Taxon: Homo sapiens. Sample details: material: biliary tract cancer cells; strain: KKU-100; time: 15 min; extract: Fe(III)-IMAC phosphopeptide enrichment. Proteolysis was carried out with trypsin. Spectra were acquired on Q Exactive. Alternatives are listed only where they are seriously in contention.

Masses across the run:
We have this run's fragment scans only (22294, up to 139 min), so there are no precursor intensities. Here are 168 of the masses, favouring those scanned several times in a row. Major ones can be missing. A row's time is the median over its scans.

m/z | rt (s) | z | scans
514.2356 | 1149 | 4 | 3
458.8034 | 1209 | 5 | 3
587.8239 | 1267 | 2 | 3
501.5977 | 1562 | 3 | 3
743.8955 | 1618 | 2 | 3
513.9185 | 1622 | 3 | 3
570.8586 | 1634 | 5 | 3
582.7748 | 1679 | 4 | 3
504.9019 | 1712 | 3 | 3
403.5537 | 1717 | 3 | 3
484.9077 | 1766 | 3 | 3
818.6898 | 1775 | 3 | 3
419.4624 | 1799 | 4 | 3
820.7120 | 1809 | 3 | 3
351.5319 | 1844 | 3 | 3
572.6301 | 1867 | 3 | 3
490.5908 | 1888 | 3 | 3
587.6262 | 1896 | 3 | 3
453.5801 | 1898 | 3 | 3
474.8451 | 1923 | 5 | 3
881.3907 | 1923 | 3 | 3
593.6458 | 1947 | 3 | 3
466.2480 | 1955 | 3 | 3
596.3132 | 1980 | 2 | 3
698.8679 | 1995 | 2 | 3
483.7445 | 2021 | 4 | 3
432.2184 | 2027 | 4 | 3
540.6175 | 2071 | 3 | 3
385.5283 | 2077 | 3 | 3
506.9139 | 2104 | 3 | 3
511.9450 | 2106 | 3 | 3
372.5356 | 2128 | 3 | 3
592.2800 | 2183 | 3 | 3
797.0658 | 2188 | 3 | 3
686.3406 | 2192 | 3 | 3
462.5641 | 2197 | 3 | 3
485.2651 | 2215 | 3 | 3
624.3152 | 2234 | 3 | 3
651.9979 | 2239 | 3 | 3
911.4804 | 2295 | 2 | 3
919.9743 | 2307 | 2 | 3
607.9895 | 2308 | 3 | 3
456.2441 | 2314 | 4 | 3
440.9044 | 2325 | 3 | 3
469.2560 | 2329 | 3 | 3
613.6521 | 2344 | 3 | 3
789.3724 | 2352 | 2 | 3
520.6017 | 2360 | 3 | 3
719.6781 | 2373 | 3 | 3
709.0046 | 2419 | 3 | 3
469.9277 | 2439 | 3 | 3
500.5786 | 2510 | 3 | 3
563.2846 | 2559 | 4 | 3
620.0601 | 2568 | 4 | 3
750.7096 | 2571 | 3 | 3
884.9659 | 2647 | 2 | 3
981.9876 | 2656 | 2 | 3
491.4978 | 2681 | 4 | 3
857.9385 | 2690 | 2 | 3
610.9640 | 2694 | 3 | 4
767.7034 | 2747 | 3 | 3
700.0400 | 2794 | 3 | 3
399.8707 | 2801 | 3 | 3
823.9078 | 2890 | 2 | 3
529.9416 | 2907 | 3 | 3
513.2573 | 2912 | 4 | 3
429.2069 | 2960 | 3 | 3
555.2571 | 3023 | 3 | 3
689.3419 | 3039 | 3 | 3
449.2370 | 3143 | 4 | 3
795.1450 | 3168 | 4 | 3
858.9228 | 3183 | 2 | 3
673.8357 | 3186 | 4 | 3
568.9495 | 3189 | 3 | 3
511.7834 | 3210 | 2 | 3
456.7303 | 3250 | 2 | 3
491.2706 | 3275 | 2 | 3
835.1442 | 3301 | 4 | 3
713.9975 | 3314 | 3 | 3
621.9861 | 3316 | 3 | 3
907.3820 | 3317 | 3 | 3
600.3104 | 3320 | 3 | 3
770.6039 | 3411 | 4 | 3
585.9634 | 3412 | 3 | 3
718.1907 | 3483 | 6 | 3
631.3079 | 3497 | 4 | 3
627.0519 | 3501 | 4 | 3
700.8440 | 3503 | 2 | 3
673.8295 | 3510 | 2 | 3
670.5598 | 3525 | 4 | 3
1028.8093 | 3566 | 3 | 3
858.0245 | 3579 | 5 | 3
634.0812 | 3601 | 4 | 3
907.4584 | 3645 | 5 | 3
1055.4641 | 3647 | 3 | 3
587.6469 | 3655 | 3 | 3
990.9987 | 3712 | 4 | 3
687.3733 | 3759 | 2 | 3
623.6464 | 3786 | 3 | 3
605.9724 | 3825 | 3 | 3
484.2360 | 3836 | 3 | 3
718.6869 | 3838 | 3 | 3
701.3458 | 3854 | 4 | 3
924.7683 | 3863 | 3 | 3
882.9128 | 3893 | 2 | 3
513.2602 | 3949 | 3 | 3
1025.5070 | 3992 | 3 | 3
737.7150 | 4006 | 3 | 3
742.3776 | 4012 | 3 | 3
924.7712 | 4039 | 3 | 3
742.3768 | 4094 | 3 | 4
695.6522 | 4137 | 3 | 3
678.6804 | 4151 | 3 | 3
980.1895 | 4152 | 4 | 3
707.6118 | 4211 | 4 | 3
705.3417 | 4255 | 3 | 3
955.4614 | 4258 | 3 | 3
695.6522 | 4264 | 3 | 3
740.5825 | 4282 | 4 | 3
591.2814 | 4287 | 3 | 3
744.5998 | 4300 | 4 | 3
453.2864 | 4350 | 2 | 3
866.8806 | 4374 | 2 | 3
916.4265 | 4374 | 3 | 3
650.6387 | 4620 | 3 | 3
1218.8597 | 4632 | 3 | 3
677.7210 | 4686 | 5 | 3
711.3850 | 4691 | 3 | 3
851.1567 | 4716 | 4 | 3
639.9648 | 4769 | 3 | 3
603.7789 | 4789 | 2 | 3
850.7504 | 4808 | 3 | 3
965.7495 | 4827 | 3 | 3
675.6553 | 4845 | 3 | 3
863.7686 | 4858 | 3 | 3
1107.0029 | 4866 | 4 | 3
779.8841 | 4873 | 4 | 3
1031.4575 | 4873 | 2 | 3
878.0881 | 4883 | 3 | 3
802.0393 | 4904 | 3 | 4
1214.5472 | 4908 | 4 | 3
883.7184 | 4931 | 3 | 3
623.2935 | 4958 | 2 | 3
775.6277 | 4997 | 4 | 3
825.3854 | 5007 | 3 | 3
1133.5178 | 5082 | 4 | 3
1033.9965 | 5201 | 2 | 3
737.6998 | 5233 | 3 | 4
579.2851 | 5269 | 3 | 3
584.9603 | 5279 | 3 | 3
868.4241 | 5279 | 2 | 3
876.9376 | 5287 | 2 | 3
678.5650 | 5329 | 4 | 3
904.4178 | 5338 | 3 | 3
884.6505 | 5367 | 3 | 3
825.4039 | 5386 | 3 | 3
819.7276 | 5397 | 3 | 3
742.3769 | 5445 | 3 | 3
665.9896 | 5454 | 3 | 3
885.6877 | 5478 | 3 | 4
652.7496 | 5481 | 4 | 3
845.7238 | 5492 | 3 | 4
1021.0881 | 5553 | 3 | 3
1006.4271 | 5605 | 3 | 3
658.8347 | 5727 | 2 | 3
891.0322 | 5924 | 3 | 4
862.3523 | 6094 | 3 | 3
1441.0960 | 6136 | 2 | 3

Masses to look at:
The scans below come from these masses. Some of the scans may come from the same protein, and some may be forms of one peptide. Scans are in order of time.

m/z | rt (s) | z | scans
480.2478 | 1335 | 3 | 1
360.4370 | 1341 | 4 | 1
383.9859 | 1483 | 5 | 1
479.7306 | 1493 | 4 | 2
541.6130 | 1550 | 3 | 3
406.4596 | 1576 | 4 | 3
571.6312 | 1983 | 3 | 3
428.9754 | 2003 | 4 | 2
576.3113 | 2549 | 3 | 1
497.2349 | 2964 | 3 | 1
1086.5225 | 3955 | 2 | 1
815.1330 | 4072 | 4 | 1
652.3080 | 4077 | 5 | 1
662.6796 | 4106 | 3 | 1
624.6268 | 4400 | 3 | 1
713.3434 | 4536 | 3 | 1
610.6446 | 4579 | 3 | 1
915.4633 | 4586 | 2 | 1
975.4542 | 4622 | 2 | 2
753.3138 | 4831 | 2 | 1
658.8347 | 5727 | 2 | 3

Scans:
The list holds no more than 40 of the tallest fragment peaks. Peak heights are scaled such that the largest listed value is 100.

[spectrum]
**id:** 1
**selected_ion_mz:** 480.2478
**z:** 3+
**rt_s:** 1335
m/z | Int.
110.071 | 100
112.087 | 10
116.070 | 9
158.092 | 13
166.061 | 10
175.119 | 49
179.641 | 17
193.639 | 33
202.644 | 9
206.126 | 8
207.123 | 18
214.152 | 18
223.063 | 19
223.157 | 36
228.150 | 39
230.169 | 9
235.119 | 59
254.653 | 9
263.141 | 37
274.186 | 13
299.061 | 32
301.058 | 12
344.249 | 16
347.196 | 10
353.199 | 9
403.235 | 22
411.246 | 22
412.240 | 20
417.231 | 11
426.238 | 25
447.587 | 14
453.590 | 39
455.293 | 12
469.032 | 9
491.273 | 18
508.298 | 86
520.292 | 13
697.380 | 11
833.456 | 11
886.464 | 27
Ranking: {"(tmt)-RS(ph)PSGHPHVR": "99%"}
Source protein: Palladin (PALLD, Q8WX93)
Assignments:
m/z 110.071: H immonium
m/z 508.298: y4
m/z 235.119: int(HP)
m/z 175.119: y1
m/z 228.150: b2-98^2+
m/z 193.639: b1^2+
m/z 886.464: y8
m/z 411.246: y3
m/z 207.123: int(HP-28)
m/z 491.273: y4-17
m/z 447.587: prec-98^3+
m/z 274.186: y2
m/z 158.092: y1-17
m/z 455.293: b2-98
m/z 417.231: b6-98^2+
m/z 833.456: b6-98
m/z 112.087: R-17 immonium
m/z 230.169: tag ion
m/z 254.653: y4^2+
m/z 206.126: y3^2+

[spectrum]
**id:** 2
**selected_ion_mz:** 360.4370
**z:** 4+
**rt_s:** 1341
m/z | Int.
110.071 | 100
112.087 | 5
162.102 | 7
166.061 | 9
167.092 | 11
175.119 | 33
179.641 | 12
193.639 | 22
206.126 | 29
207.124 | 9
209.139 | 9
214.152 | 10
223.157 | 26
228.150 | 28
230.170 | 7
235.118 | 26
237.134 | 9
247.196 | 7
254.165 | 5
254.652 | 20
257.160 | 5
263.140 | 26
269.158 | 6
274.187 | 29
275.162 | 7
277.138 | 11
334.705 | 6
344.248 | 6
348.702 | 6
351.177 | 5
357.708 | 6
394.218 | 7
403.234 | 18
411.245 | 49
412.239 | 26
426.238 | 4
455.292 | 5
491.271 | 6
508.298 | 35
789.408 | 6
The same neutral mass as scan 1, in a different charge state and at about the same time. The peaks in common include that scan's b1^2+, y1, y2, y3, y3^2+, y4 and y4^2+.
Ranking: {"(tmt)-RS(ph)PSGHPHVR": "99%"}
Source protein: Palladin (PALLD, Q8WX93)
Assignments:
m/z 110.071: H immonium
m/z 411.245: y3
m/z 508.298: y4
m/z 175.119: y1
m/z 206.126: y3^2+
m/z 274.187: y2
m/z 228.150: b2-98^2+
m/z 235.118: int(HP)
m/z 193.639: b1^2+
m/z 254.652: y4^2+
m/z 277.138: b2^2+
m/z 207.124: int(HP-28)
m/z 237.134: int(HV)
m/z 209.139: int(HV-28)
m/z 394.218: y3-17
m/z 230.170: tag ion
m/z 348.702: b5-98^2+
m/z 491.271: y4-17
m/z 789.408: y7
m/z 112.087: R-17 immonium
m/z 455.292: b2-98
m/z 257.160: y2-17

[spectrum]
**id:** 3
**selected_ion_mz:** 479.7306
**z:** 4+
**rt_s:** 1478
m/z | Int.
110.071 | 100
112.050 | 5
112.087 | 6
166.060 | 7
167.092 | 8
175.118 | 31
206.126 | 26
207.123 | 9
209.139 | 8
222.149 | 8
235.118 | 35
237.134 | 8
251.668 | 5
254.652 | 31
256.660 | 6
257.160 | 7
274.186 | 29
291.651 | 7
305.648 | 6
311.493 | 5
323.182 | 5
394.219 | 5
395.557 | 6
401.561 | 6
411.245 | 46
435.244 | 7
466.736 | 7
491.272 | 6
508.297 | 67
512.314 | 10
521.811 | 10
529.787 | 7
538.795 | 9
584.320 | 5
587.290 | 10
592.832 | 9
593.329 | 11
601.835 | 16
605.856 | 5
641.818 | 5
Relative to scan 1, this peptide measures about 477.17 Da heavier. The peaks in common include that scan's y1, y2, y3, y3^2+, y4 and y4^2+.
Ranking: {"(tmt)-GRS(ph)PRS(ph)PSGHPHVR": "90%", "(tmt)-GRS(ph)PRSPS(ph)GHPHVR": "5%"}
The doubt is over which residue is modified.
Source protein: Palladin (PALLD, Q8WX93)
Assignments (top candidate):
m/z 110.071: H immonium
m/z 508.297: y4
m/z 411.245: y3
m/z 235.118: int(HP)
m/z 254.652: y4^2+
m/z 175.118: y1
m/z 274.186: y2
m/z 206.126: y3^2+
m/z 512.314: b3-98
m/z 587.290: b9-98^2+
m/z 207.123: int(HP-28)
m/z 237.134: int(HV)
m/z 209.139: int(HV-28)
m/z 222.149: b2^2+
m/z 466.736: b6-98^2+
m/z 257.160: y2-17
m/z 305.648: b3^2+
m/z 256.660: b3-98^2+
m/z 112.087: R-17 immonium
m/z 491.272: y4-17
m/z 323.182: y5^2+
m/z 394.219: y3-17

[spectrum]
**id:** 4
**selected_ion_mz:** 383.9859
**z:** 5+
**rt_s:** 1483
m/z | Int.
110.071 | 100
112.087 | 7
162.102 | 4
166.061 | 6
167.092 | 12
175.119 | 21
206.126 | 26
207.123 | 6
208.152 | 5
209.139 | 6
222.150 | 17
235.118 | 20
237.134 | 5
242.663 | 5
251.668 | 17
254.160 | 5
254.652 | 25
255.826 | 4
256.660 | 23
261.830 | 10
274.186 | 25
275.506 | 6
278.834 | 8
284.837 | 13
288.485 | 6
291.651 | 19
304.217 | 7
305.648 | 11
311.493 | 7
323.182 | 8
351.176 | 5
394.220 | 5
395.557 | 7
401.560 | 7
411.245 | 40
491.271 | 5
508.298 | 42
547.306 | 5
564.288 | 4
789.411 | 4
Same neutral mass as scan 3, at another charge and at about the same time. Shared peaks include that scan's b3^2+, y1, y2, y3, y3^2+, y4, y4^2+ and y5^2+.
Ranking: {"(tmt)-GRS(ph)PRS(ph)PSGHPHVR": "90%", "(tmt)-GRS(ph)PRSPS(ph)GHPHVR": "10%"}
The doubt is over which residue is modified.
Source protein: Palladin (PALLD, Q8WX93)
Assignments (top candidate):
m/z 110.071: H immonium
m/z 508.298: y4
m/z 411.245: y3
m/z 206.126: y3^2+
m/z 254.652: y4^2+
m/z 274.186: y2
m/z 256.660: b3-98^2+
m/z 175.119: y1
m/z 235.118: int(HP)
m/z 222.150: b2^2+
m/z 305.648: b3^2+
m/z 323.182: y5^2+
m/z 112.087: R-17 immonium
m/z 209.139: int(HV-28)
m/z 207.123: int(HP-28)
m/z 288.485: b5^3+
m/z 491.271: y4-17
m/z 394.220: y3-17
m/z 237.134: int(HV)
m/z 254.160: int(PR)
m/z 789.411: y7

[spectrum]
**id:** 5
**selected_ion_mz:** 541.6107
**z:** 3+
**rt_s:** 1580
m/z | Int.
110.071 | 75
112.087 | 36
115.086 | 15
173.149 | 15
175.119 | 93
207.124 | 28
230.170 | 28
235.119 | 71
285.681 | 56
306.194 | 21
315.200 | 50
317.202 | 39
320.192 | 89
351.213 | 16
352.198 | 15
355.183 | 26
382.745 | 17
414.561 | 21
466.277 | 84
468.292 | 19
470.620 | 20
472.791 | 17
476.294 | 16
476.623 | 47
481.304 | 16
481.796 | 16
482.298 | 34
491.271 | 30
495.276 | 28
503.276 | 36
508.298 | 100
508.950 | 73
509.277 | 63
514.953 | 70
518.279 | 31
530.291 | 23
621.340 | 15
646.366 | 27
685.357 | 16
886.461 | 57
Relative to scan 1, the neutral mass is about 184.09 Da heavier. Shared peaks include scan 1's y1, y4 and y8. Shifted by that mass, divided by the ion's charge: that scan's b1^2+ to 285.681 (b3^2+ here).
Ranking: {"(tmt)-SPRS(ph)PSGHPHVR": "90%"}
Source protein: Palladin (PALLD, Q8WX93)
Assignments:
m/z 508.298: y4
m/z 175.119: y1
m/z 320.192: b4-98^2+
m/z 110.071: H immonium
m/z 508.950: prec-98^3+
m/z 235.119: int(HP)
m/z 509.277: b8-98^2+
m/z 886.461: y8
m/z 285.681: b3^2+
m/z 317.202: b1
m/z 112.087: R-17 immonium
m/z 491.271: y4-17
m/z 230.170: tag ion
m/z 207.124: int(HP-28)
m/z 685.357: y6-17

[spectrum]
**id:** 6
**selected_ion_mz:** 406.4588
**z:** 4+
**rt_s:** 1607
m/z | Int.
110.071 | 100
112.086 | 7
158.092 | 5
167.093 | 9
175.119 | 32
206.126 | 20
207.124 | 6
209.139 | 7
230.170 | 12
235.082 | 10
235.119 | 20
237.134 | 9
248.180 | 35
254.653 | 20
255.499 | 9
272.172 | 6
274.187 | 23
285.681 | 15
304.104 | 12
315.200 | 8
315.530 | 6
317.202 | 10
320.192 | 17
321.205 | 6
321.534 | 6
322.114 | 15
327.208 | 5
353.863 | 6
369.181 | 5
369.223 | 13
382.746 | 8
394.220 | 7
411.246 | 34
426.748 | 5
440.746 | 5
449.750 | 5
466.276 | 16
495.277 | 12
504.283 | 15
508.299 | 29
The same neutral mass as scan 5, at another charge and at about the same time. Shared peaks include scan 5's b1, b3^2+, y1 and y4.
Ranking: {"(tmt)-SPRS(ph)PSGHPHVR": "95%"}
Source protein: Palladin (PALLD, Q8WX93)
Assignments:
m/z 110.071: H immonium
m/z 411.246: y3
m/z 175.119: y1
m/z 508.299: y4
m/z 274.187: y2
m/z 235.119: int(HP)
m/z 206.126: y3^2+
m/z 254.653: y4^2+
m/z 320.192: b4-98^2+
m/z 285.681: b3^2+
m/z 230.170: tag ion
m/z 317.202: b1
m/z 237.134: int(HV)
m/z 209.139: int(HV-28)
m/z 112.086: R-17 immonium
m/z 394.220: y3-17
m/z 207.124: int(HP-28)
m/z 440.746: b7-98^2+
m/z 369.181: b4^2+
m/z 158.092: y1-17

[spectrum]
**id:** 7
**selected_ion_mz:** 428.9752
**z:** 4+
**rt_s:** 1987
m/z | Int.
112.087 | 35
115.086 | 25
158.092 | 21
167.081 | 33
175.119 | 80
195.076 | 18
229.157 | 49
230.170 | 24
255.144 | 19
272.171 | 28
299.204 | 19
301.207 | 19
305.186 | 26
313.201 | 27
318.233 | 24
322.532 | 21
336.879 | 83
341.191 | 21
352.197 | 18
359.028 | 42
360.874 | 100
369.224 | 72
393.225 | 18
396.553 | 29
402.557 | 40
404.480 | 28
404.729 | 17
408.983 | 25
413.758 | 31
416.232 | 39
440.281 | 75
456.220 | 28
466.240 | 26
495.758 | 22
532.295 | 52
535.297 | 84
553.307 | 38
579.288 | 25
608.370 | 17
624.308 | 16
Ranking: {"(tmt)-ARPAPSRDPS(ph)PPR": "60%", "(tmt)-ARPAPS(ph)RDPSPPR": "40%"}
The doubt is over which residue is modified.
Source protein: Nucleolar MIF4G domain-containing protein 1 (NOM1, Q5C9Z4)
Assignments (top candidate):
m/z 360.874: b8^3+
m/z 535.297: y5-98
m/z 175.119: y1
m/z 440.281: b2-17
m/z 369.224: y3
m/z 532.295: b8-17^2+
m/z 229.157: b2^2+
m/z 112.087: R-17 immonium
m/z 404.480: prec-98^4+
m/z 456.220: int(PSRD)
m/z 272.171: y2
m/z 313.201: b4^2+
m/z 230.170: tag ion
m/z 495.758: y9-98^2+
m/z 322.532: b7^3+
m/z 158.092: y1-17
m/z 341.191: int(PSR)
m/z 255.144: y2-17
m/z 301.207: b1
m/z 352.197: y3-17
m/z 393.225: b9^3+
m/z 608.370: b4-17
m/z 404.729: prec-98^4+ isotope
m/z 624.308: int(PAPSRD)

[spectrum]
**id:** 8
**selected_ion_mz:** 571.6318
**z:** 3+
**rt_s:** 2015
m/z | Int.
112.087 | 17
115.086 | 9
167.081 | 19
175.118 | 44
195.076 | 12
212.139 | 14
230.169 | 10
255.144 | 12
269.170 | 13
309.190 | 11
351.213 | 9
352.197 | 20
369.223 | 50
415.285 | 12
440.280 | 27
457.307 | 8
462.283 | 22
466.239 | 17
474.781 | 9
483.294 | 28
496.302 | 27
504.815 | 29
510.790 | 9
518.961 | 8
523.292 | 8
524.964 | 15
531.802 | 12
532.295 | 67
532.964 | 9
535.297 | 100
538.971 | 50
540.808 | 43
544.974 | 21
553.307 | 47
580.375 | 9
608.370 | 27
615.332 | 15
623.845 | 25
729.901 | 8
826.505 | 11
Ranking: {"(tmt)-ARPAPSRDPS(ph)PPR": "90%"}
Source protein: Nucleolar MIF4G domain-containing protein 1 (NOM1, Q5C9Z4)
Assignments:
m/z 535.297: y5-98
m/z 532.295: b8-17^2+
m/z 538.971: prec-98^3+
m/z 369.223: y3
m/z 175.118: y1
m/z 540.808: b8^2+
m/z 483.294: b7^2+
m/z 440.280: b2-17
m/z 608.370: b4-17
m/z 623.845: b10-98^2+
m/z 352.197: y3-17
m/z 112.087: R-17 immonium
m/z 269.170: b3-17^2+
m/z 255.144: y2-17
m/z 531.802: b8-18^2+
m/z 230.169: tag ion
m/z 351.213: y3-18
m/z 474.781: b7-17^2+
m/z 457.307: b2

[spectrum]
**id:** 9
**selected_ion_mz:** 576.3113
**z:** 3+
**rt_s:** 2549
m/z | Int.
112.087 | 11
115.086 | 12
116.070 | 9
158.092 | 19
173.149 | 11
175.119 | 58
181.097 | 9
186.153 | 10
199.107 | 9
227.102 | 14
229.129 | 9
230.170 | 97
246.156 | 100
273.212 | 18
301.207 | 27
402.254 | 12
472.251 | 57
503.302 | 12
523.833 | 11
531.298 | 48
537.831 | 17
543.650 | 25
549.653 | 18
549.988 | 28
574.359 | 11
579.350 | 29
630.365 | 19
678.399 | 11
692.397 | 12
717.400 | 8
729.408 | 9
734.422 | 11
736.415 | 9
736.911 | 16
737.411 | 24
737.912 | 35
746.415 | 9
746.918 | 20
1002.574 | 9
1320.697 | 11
Ranking: {"(tmt)-ATEVSK(tmt)T(ph)PEAR": "99%"}
Source protein: Melanoma-associated antigen D2 (MAGED2, Q9UNF1)
Assignments:
m/z 246.156: y2
m/z 230.170: tag ion
m/z 175.119: y1
m/z 472.251: y4
m/z 531.298: b3
m/z 579.350: b7-98^2+
m/z 301.207: b1
m/z 543.650: prec-98^3+
m/z 630.365: b4
m/z 158.092: y1-17
m/z 273.212: a1
m/z 537.831: b6^2+
m/z 227.102: int(PE)
m/z 402.254: b2
m/z 692.397: b9-98^2+
m/z 503.302: a3
m/z 112.087: R-17 immonium
m/z 229.129: y2-17
m/z 199.107: int(PE-28)
m/z 717.400: b5

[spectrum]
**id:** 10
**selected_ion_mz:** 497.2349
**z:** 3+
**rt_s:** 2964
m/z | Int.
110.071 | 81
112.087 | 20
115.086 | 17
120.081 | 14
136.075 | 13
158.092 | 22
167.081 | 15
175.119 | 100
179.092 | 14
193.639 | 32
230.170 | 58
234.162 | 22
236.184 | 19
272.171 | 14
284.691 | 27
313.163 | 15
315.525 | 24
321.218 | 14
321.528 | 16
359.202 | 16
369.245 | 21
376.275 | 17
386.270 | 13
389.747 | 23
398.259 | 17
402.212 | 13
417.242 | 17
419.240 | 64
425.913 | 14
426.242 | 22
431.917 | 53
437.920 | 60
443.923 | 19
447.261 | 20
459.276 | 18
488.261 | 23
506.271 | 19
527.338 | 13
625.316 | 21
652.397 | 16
Ranking: {"(tmt)-RLS(ph)THS(ph)PFR": "90%", "(tmt)-RLST(ph)HS(ph)PFR": "10%"}
The doubt is over which residue is modified.
Source protein: Protein 4.1 (EPB41, P11171)
Assignments (top candidate):
m/z 175.119: y1
m/z 110.071: H immonium
m/z 419.240: y3
m/z 230.170: tag ion
m/z 193.639: b1^2+
m/z 284.691: b3-98^2+
m/z 488.261: y4-98
m/z 158.092: y1-17
m/z 625.316: y5-98
m/z 112.087: R-17 immonium
m/z 313.163: y5-98^2+
m/z 120.081: F immonium
m/z 402.212: y3-17
m/z 386.270: b1

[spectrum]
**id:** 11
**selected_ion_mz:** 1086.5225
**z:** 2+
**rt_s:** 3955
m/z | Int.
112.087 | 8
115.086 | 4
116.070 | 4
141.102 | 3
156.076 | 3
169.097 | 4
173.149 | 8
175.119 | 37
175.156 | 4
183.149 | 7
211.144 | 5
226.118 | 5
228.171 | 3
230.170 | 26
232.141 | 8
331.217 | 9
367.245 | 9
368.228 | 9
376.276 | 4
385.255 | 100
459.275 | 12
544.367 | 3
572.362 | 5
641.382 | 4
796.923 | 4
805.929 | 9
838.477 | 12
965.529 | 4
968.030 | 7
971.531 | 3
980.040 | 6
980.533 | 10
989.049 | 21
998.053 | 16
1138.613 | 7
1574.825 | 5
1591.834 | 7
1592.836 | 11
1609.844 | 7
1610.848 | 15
Ranking: {"(tmt)-TQLS(ph)QGRSS(ph)PQLDPLR": "60%", "(tmt)-TQLSQGRS(ph)S(ph)PQLDPLR": "20%", "(tmt)-TQLS(ph)QGRS(ph)SPQLDPLR": "10%"}
The doubt is over which residue is modified.
Source protein: Protein LSM14 homolog A (LSM14A, Q8ND56)
Assignments (top candidate):
m/z 385.255: y3
m/z 175.119: y1
m/z 230.170: tag ion
m/z 838.477: y7
m/z 459.275: b2
m/z 331.217: b1
m/z 367.245: y3-18
m/z 368.228: y3-17
m/z 112.087: R-17 immonium
m/z 183.149: int(PL-28)
m/z 226.118: int(PQ)
m/z 572.362: b3
m/z 211.144: int(PL)
m/z 641.382: b4-98
m/z 544.367: a3

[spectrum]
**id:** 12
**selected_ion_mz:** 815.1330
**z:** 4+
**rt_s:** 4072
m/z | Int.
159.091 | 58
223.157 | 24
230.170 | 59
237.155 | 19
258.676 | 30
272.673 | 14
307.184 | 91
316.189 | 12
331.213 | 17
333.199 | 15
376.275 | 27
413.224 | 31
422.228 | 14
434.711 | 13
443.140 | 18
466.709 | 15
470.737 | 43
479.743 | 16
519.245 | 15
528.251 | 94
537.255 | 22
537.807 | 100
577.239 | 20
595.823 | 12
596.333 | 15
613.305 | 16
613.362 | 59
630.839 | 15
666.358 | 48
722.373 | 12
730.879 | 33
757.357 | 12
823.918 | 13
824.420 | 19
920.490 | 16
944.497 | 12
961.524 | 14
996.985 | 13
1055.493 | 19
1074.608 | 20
Ranking: {"(tmt)-RSAS(ph)PDDDLGSSNWEAADLGNEERK(tmt)": "98%"}
Source protein: Small acidic protein (SMAP, O00193)
Assignments:
m/z 537.807: y7^2+
m/z 528.251: b8-98^2+
m/z 307.184: b4-98^2+
m/z 613.362: b4-98
m/z 230.170: tag ion
m/z 159.091: W immonium
m/z 666.358: y10^2+
m/z 470.737: b7-98^2+
m/z 730.879: y11^2+
m/z 413.224: b6-98^2+
m/z 376.275: y1
m/z 577.239: b8^2+
m/z 1074.608: y7
m/z 824.420: y12^2+ isotope
m/z 237.155: b2^2+
m/z 1055.493: b8-98
m/z 443.140: int(PDDD)
m/z 331.213: y3^2+
m/z 613.305: b10-98^2+
m/z 630.839: y9^2+
m/z 961.524: y6
m/z 272.673: b3^2+
m/z 823.918: y12^2+
m/z 944.497: y6-17
m/z 757.357: b13-98^2+

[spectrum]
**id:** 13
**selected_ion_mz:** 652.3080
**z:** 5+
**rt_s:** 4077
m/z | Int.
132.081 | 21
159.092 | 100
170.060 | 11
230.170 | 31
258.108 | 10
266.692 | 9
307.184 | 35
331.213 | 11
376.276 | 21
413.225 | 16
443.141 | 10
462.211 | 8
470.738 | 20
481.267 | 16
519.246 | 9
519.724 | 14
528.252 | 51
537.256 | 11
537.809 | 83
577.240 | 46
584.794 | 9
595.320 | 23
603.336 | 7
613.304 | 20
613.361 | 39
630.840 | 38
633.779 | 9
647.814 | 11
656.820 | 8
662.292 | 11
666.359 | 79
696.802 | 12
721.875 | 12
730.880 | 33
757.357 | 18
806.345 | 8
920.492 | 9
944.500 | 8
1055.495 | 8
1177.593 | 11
Same neutral mass as scan 12, in a different charge state and at about the same time. Recurring here: that scan's b8^2+, y1, y3^2+, y7^2+, y9^2+, y10^2+ and y11^2+.
Ranking: {"(tmt)-RSAS(ph)PDDDLGSSNWEAADLGNEERK(tmt)": "90%", "(tmt)-RS(ph)ASPDDDLGSSNWEAADLGNEERK(tmt)": "10%"}
The doubt is over which residue is modified.
Source protein: Small acidic protein (SMAP, O00193)
Assignments (top candidate):
m/z 159.092: W immonium
m/z 537.809: y7^2+
m/z 666.359: y10^2+
m/z 528.252: b8-98^2+
m/z 577.240: b8^2+
m/z 613.361: b4-98
m/z 630.840: y9^2+
m/z 307.184: b4-98^2+
m/z 730.880: y11^2+
m/z 230.170: tag ion
m/z 595.320: y8^2+
m/z 376.276: y1
m/z 613.304: b10-98^2+
m/z 470.738: b7-98^2+
m/z 757.357: b13-98^2+
m/z 413.225: b6-98^2+
m/z 481.267: y6^2+
m/z 519.724: b7^2+
m/z 696.802: b11-18^2+
m/z 721.875: y11-18^2+
m/z 331.213: y3^2+
m/z 662.292: b10^2+
m/z 258.108: int(AAD)
m/z 443.141: int(PDDD)
m/z 584.794: b9-98^2+
m/z 633.779: b9^2+
m/z 266.692: y2^2+
m/z 656.820: b11-98^2+
m/z 806.345: b13^2+
m/z 1055.495: b8-98
m/z 944.500: y6-17
m/z 462.211: b6^2+

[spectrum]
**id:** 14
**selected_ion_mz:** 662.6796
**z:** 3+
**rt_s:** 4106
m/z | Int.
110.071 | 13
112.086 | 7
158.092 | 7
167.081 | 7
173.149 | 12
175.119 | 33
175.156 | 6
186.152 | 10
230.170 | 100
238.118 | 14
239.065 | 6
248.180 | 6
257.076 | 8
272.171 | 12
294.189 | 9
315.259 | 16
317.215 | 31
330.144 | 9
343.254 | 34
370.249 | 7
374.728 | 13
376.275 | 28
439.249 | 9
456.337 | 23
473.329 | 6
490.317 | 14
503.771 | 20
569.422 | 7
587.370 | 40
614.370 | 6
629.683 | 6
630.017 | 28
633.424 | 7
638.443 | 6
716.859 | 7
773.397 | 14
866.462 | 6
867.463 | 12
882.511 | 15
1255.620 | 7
Ranking: {"(tmt)-LLLS(ph)EDEEDTK(tmt)R": "99%"}
Source protein: Eukaryotic translation initiation factor 3 subunit C-like protein (EIF3CL, B5ME19) (or a close relative)
Assignments:
m/z 230.170: tag ion
m/z 343.254: b1
m/z 175.119: y1
m/z 317.215: y3^2+
m/z 630.017: prec-98^3+
m/z 456.337: b2
m/z 503.771: y6^2+
m/z 315.259: a1
m/z 882.511: b6-98
m/z 773.397: y11-98^2+
m/z 374.728: y4^2+
m/z 439.249: y5^2+
m/z 569.422: b3
m/z 1255.620: b9-98
m/z 158.092: y1-17
m/z 633.424: y3
m/z 112.086: R-17 immonium
m/z 716.859: y10-98^2+
m/z 638.443: b4-98

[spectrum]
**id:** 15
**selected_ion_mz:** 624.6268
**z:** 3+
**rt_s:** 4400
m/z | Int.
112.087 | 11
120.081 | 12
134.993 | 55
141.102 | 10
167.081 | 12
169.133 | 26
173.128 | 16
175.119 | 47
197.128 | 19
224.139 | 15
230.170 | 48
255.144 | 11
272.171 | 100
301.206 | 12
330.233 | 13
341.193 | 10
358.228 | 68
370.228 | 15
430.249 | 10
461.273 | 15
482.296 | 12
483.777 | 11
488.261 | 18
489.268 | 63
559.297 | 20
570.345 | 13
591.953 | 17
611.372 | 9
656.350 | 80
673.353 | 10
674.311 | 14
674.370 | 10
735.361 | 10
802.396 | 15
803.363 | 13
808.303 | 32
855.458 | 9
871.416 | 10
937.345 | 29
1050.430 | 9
Ranking: {"(tmt)-QMPSESLDPAFS(ph)PR isolated at M+1": "95%"}
Source protein: BRISC complex subunit Abraxas 2 (ABRAXAS2, Q15018)
Assignments:
m/z 272.171: y2
m/z 656.350: y6-98
m/z 358.228: b1
m/z 489.268: b2
m/z 230.170: tag ion
m/z 175.119: y1
m/z 559.297: y5-98
m/z 488.261: y4-98
m/z 802.396: b5
m/z 461.273: a2
m/z 330.233: a1
m/z 120.081: F immonium
m/z 112.087: R-17 immonium
m/z 255.144: y2-17
m/z 341.193: y3-98
m/z 673.353: b4
m/z 871.416: b6-18

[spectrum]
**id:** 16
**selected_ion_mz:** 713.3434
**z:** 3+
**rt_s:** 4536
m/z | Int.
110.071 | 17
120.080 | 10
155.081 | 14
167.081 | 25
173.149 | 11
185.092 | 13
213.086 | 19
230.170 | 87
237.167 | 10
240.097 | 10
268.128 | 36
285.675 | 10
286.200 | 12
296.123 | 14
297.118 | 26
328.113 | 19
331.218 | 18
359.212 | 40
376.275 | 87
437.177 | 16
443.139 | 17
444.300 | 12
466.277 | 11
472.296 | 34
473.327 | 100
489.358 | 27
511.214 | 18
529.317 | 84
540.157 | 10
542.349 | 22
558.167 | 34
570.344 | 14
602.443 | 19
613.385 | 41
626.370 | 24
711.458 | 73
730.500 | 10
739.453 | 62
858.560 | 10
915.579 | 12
Ranking: {"(tmt)-ELGPLPDDDDMAS(ph)PK(tmt)": "99%"}
Source protein: Protein polybromo-1 (PBRM1, Q86U86)
Assignments:
m/z 473.327: y2
m/z 376.275: y1
m/z 230.170: tag ion
m/z 529.317: b3
m/z 711.458: a5
m/z 739.453: b5
m/z 613.385: y4-98
m/z 359.212: b1
m/z 558.167: int(PDDDD)
m/z 472.296: b2
m/z 626.370: b4
m/z 542.349: y3-98
m/z 213.086: int(PD)
m/z 328.113: int(PDD)
m/z 331.218: a1
m/z 443.139: int(PDDD)
m/z 155.081: int(GP)
m/z 185.092: int(PD-28)
m/z 444.300: a2
m/z 237.167: y2^2+

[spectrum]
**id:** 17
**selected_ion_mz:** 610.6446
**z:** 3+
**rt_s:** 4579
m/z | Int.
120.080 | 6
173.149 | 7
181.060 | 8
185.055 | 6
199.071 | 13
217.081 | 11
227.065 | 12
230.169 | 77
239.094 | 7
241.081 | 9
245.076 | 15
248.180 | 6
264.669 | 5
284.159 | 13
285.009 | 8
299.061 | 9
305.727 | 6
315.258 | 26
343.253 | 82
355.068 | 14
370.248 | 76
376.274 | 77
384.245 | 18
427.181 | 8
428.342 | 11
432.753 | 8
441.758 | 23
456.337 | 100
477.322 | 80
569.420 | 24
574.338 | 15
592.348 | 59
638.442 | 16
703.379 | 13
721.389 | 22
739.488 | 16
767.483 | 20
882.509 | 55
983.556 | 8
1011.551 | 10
Relative to scan 14, this peptide measures about 156.11 Da lighter. Shared peaks include scan 14's b1, b2 and b3. Moved by the same mass: scan 14's y3 to 477.322 (y2 here).
Ranking: {"(tmt)-LLLS(ph)EDEEDTK(tmt)": "99%"}
Source protein: Eukaryotic translation initiation factor 3 subunit C-like protein (EIF3CL, B5ME19) (or a close relative)
Assignments:
m/z 456.337: b2
m/z 343.253: b1
m/z 477.322: y2
m/z 376.274: y1
m/z 230.169: tag ion
m/z 592.348: y3
m/z 882.509: b6-98
m/z 315.258: a1
m/z 569.420: b3
m/z 721.389: y4
m/z 767.483: b5-98
m/z 638.442: b4-98
m/z 574.338: y3-18
m/z 245.076: int(ED)
m/z 199.071: int(DT-18)
m/z 703.379: y4-18
m/z 227.065: int(ED-18)
m/z 428.342: a2
m/z 217.081: int(DT)
m/z 1011.551: b7-98

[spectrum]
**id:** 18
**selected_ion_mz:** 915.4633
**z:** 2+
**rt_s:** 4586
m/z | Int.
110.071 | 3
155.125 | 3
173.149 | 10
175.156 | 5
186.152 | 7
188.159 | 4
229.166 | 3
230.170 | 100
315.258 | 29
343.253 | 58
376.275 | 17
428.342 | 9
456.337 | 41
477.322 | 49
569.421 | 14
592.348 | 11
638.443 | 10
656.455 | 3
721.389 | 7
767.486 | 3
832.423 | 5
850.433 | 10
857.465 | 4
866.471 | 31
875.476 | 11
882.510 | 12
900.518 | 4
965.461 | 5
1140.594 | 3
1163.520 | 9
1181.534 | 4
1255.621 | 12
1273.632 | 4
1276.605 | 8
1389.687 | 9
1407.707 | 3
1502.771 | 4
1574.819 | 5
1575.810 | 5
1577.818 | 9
Same neutral mass as scan 17, in a different charge state and at about the same time. Shared peaks include that scan's b1, b2, b3, y1, y2, y3 and y4.
Ranking: {"(tmt)-LLLS(ph)EDEEDTK(tmt)": "99%"}
Source protein: Eukaryotic translation initiation factor 3 subunit C-like protein (EIF3CL, B5ME19) (or a close relative)
Assignments:
m/z 230.170: tag ion
m/z 343.253: b1
m/z 477.322: y2
m/z 456.337: b2
m/z 866.471: prec-98^2+
m/z 315.258: a1
m/z 376.275: y1
m/z 569.421: b3
m/z 1255.621: b9-98
m/z 882.510: b6-98
m/z 592.348: y3
m/z 850.433: y5
m/z 638.443: b4-98
m/z 1389.687: y10-98
m/z 1163.520: y8-98
m/z 428.342: a2
m/z 1276.605: y9-98
m/z 721.389: y4
m/z 832.423: y5-18
m/z 965.461: y6
m/z 1140.594: b8-98
m/z 767.486: b5-98

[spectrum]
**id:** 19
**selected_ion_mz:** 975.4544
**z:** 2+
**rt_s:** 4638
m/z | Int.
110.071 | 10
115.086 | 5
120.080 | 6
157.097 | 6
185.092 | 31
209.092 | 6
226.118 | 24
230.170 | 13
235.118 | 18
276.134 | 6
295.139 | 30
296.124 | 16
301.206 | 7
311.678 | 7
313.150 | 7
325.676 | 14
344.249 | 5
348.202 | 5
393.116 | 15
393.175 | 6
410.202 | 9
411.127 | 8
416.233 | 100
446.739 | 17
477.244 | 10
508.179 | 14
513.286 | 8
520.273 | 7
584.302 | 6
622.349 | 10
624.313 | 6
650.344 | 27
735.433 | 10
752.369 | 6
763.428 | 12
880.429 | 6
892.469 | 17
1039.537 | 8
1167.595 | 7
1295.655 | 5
Ranking: {"(tmt)-ADPHLEFQQFPQS(ph)P": "99%"}
Source protein: Proton-coupled folate transporter (SLC46A1, Q96NT5)
Assignments:
m/z 416.233: b2
m/z 185.092: y2-98
m/z 650.344: b4
m/z 226.118: int(PQ)
m/z 235.118: int(PH)
m/z 892.469: b6
m/z 393.116: y3-18
m/z 508.179: y4
m/z 230.170: tag ion
m/z 763.428: b5
m/z 110.071: H immonium
m/z 477.244: int(PHLE)
m/z 622.349: a4
m/z 735.433: a5
m/z 410.202: y4-98
m/z 411.127: y3
m/z 1039.537: b7
m/z 513.286: b3
m/z 313.150: y3-98
m/z 301.206: b1
m/z 520.273: b7^2+
m/z 1167.595: b8
m/z 624.313: int(PHLEF)
m/z 752.369: int(PHLEFQ)
m/z 120.080: F immonium
m/z 584.302: b8^2+
m/z 276.134: int(FQ)
m/z 1295.655: b9
m/z 348.202: int(PHL)

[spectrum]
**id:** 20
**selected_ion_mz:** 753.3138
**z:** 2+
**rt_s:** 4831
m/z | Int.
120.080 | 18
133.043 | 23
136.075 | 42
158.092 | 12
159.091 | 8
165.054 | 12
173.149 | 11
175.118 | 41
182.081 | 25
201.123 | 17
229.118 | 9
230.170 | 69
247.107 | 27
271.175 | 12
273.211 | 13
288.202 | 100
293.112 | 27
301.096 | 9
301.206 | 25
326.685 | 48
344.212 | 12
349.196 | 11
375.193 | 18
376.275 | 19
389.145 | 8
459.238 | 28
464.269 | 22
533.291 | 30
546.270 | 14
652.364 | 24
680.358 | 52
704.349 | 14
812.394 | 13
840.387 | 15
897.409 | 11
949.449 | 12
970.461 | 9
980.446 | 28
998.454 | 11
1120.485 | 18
Ranking: {"(tmt)-AYS(ph)FC(cam)GTVEY": "75%", "another sequence or form": "25%"}
Source protein: Ribosomal protein S6 kinase alpha-3 (RPS6KA3, P51812) (or a close relative), if the peptide is right
Assignments:
m/z 230.170: tag ion
m/z 680.358: b4-98
m/z 136.075: Y immonium
m/z 533.291: b3-98
m/z 293.112: y2-18
m/z 301.206: b1
m/z 182.081: y1
m/z 133.043: C(cam) immonium
m/z 464.269: b2
m/z 120.080: F immonium
m/z 840.387: b5-98
m/z 273.211: a1
m/z 998.454: b7-98
m/z 897.409: b6-98

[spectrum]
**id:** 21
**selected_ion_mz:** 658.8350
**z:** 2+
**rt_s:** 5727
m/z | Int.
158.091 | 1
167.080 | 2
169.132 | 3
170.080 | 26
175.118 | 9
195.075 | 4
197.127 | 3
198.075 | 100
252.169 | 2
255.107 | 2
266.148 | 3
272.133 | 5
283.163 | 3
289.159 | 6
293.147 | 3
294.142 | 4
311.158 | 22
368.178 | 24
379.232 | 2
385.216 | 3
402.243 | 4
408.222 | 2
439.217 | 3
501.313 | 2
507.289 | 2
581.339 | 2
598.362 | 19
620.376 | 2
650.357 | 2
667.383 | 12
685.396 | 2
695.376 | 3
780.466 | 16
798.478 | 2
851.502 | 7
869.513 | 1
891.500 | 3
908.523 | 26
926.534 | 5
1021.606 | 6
Ranking: {"(tmt)-HS(ph)PSPVLNR isolated at M+1": "50%", "(tmt)-HSPS(ph)PVLNR isolated at M+1": "45%"}
The doubt is over which residue is modified.
Source protein: Spermatogenesis-associated protein 6 (SPATA6, Q9NWH7)
Assignments (top candidate):
m/z 598.362: y5
m/z 667.383: y6-18
m/z 175.118: y1
m/z 289.159: y2
m/z 272.133: y2-17
m/z 402.243: y3
m/z 385.216: y3-17
m/z 581.339: y5-17
m/z 685.396: y6
m/z 501.313: y4
m/z 158.091: y1-17

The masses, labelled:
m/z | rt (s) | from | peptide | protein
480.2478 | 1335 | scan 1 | (tmt)-RS(ph)PSGHPHVR | PALLD
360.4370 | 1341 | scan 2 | (tmt)-RS(ph)PSGHPHVR | PALLD
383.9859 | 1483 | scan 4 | (tmt)-GRS(ph)PRS(ph)PSGHPHVR (site uncertain) | PALLD
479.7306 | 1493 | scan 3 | (tmt)-GRS(ph)PRS(ph)PSGHPHVR (site uncertain) | PALLD
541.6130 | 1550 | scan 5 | (tmt)-SPRS(ph)PSGHPHVR | PALLD
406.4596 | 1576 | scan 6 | (tmt)-SPRS(ph)PSGHPHVR | PALLD
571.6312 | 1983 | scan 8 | (tmt)-ARPAPSRDPS(ph)PPR | NOM1
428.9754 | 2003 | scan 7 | (tmt)-ARPAPSRDPS(ph)PPR (site uncertain) | NOM1
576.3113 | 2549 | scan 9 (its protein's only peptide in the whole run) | (tmt)-ATEVSK(tmt)T(ph)PEAR | MAGED2 (rests on one peptide)
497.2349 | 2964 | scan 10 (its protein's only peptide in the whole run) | (tmt)-RLS(ph)THS(ph)PFR (site uncertain) | EPB41 (rests on one peptide)
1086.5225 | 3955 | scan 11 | (tmt)-TQLS(ph)QGRSS(ph)PQLDPLR (site uncertain) | LSM14A
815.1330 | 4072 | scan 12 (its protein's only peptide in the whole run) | (tmt)-RSAS(ph)PDDDLGSSNWEAADLGNEERK(tmt) | SMAP (rests on one peptide)
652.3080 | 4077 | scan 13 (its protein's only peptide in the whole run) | (tmt)-RSAS(ph)PDDDLGSSNWEAADLGNEERK(tmt) (site uncertain) | SMAP (rests on one peptide)
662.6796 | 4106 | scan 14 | (tmt)-LLLS(ph)EDEEDTK(tmt)R | EIF3CL (or a close relative)
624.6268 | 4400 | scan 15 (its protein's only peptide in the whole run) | (tmt)-QMPSESLDPAFS(ph)PR isolated at M+1 | ABRAXAS2 (rests on one peptide)
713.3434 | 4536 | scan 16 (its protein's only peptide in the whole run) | (tmt)-ELGPLPDDDDMAS(ph)PK(tmt) | PBRM1 (rests on one peptide)
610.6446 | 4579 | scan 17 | (tmt)-LLLS(ph)EDEEDTK(tmt) | EIF3CL (or a close relative)
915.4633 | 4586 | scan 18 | (tmt)-LLLS(ph)EDEEDTK(tmt) | EIF3CL (or a close relative)
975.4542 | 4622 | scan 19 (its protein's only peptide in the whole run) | (tmt)-ADPHLEFQQFPQS(ph)P | SLC46A1 (rests on one peptide)
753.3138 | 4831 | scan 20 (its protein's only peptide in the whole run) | (tmt)-AYS(ph)FC(cam)GTVEY (uncertain) | RPS6KA3 (or a close relative), if the peptide is right (rests on one peptide)
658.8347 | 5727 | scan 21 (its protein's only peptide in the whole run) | (tmt)-HS(ph)PSPVLNR isolated at M+1 (site uncertain) | SPATA6 (rests on one peptide)

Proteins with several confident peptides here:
- Scans 1, 2, 3, 4, 5 and 6: 3 peptides of Palladin (PALLD, Q8WX93). These scans cover residues 1099-1112 of its 1383 residues.
- Scans 14, 17 and 18: 2 peptides of Eukaryotic translation initiation factor 3 subunit C-like protein (EIF3CL, B5ME19). These scans cover residues 36-47 of its 914 residues. Each could also come from a close relative.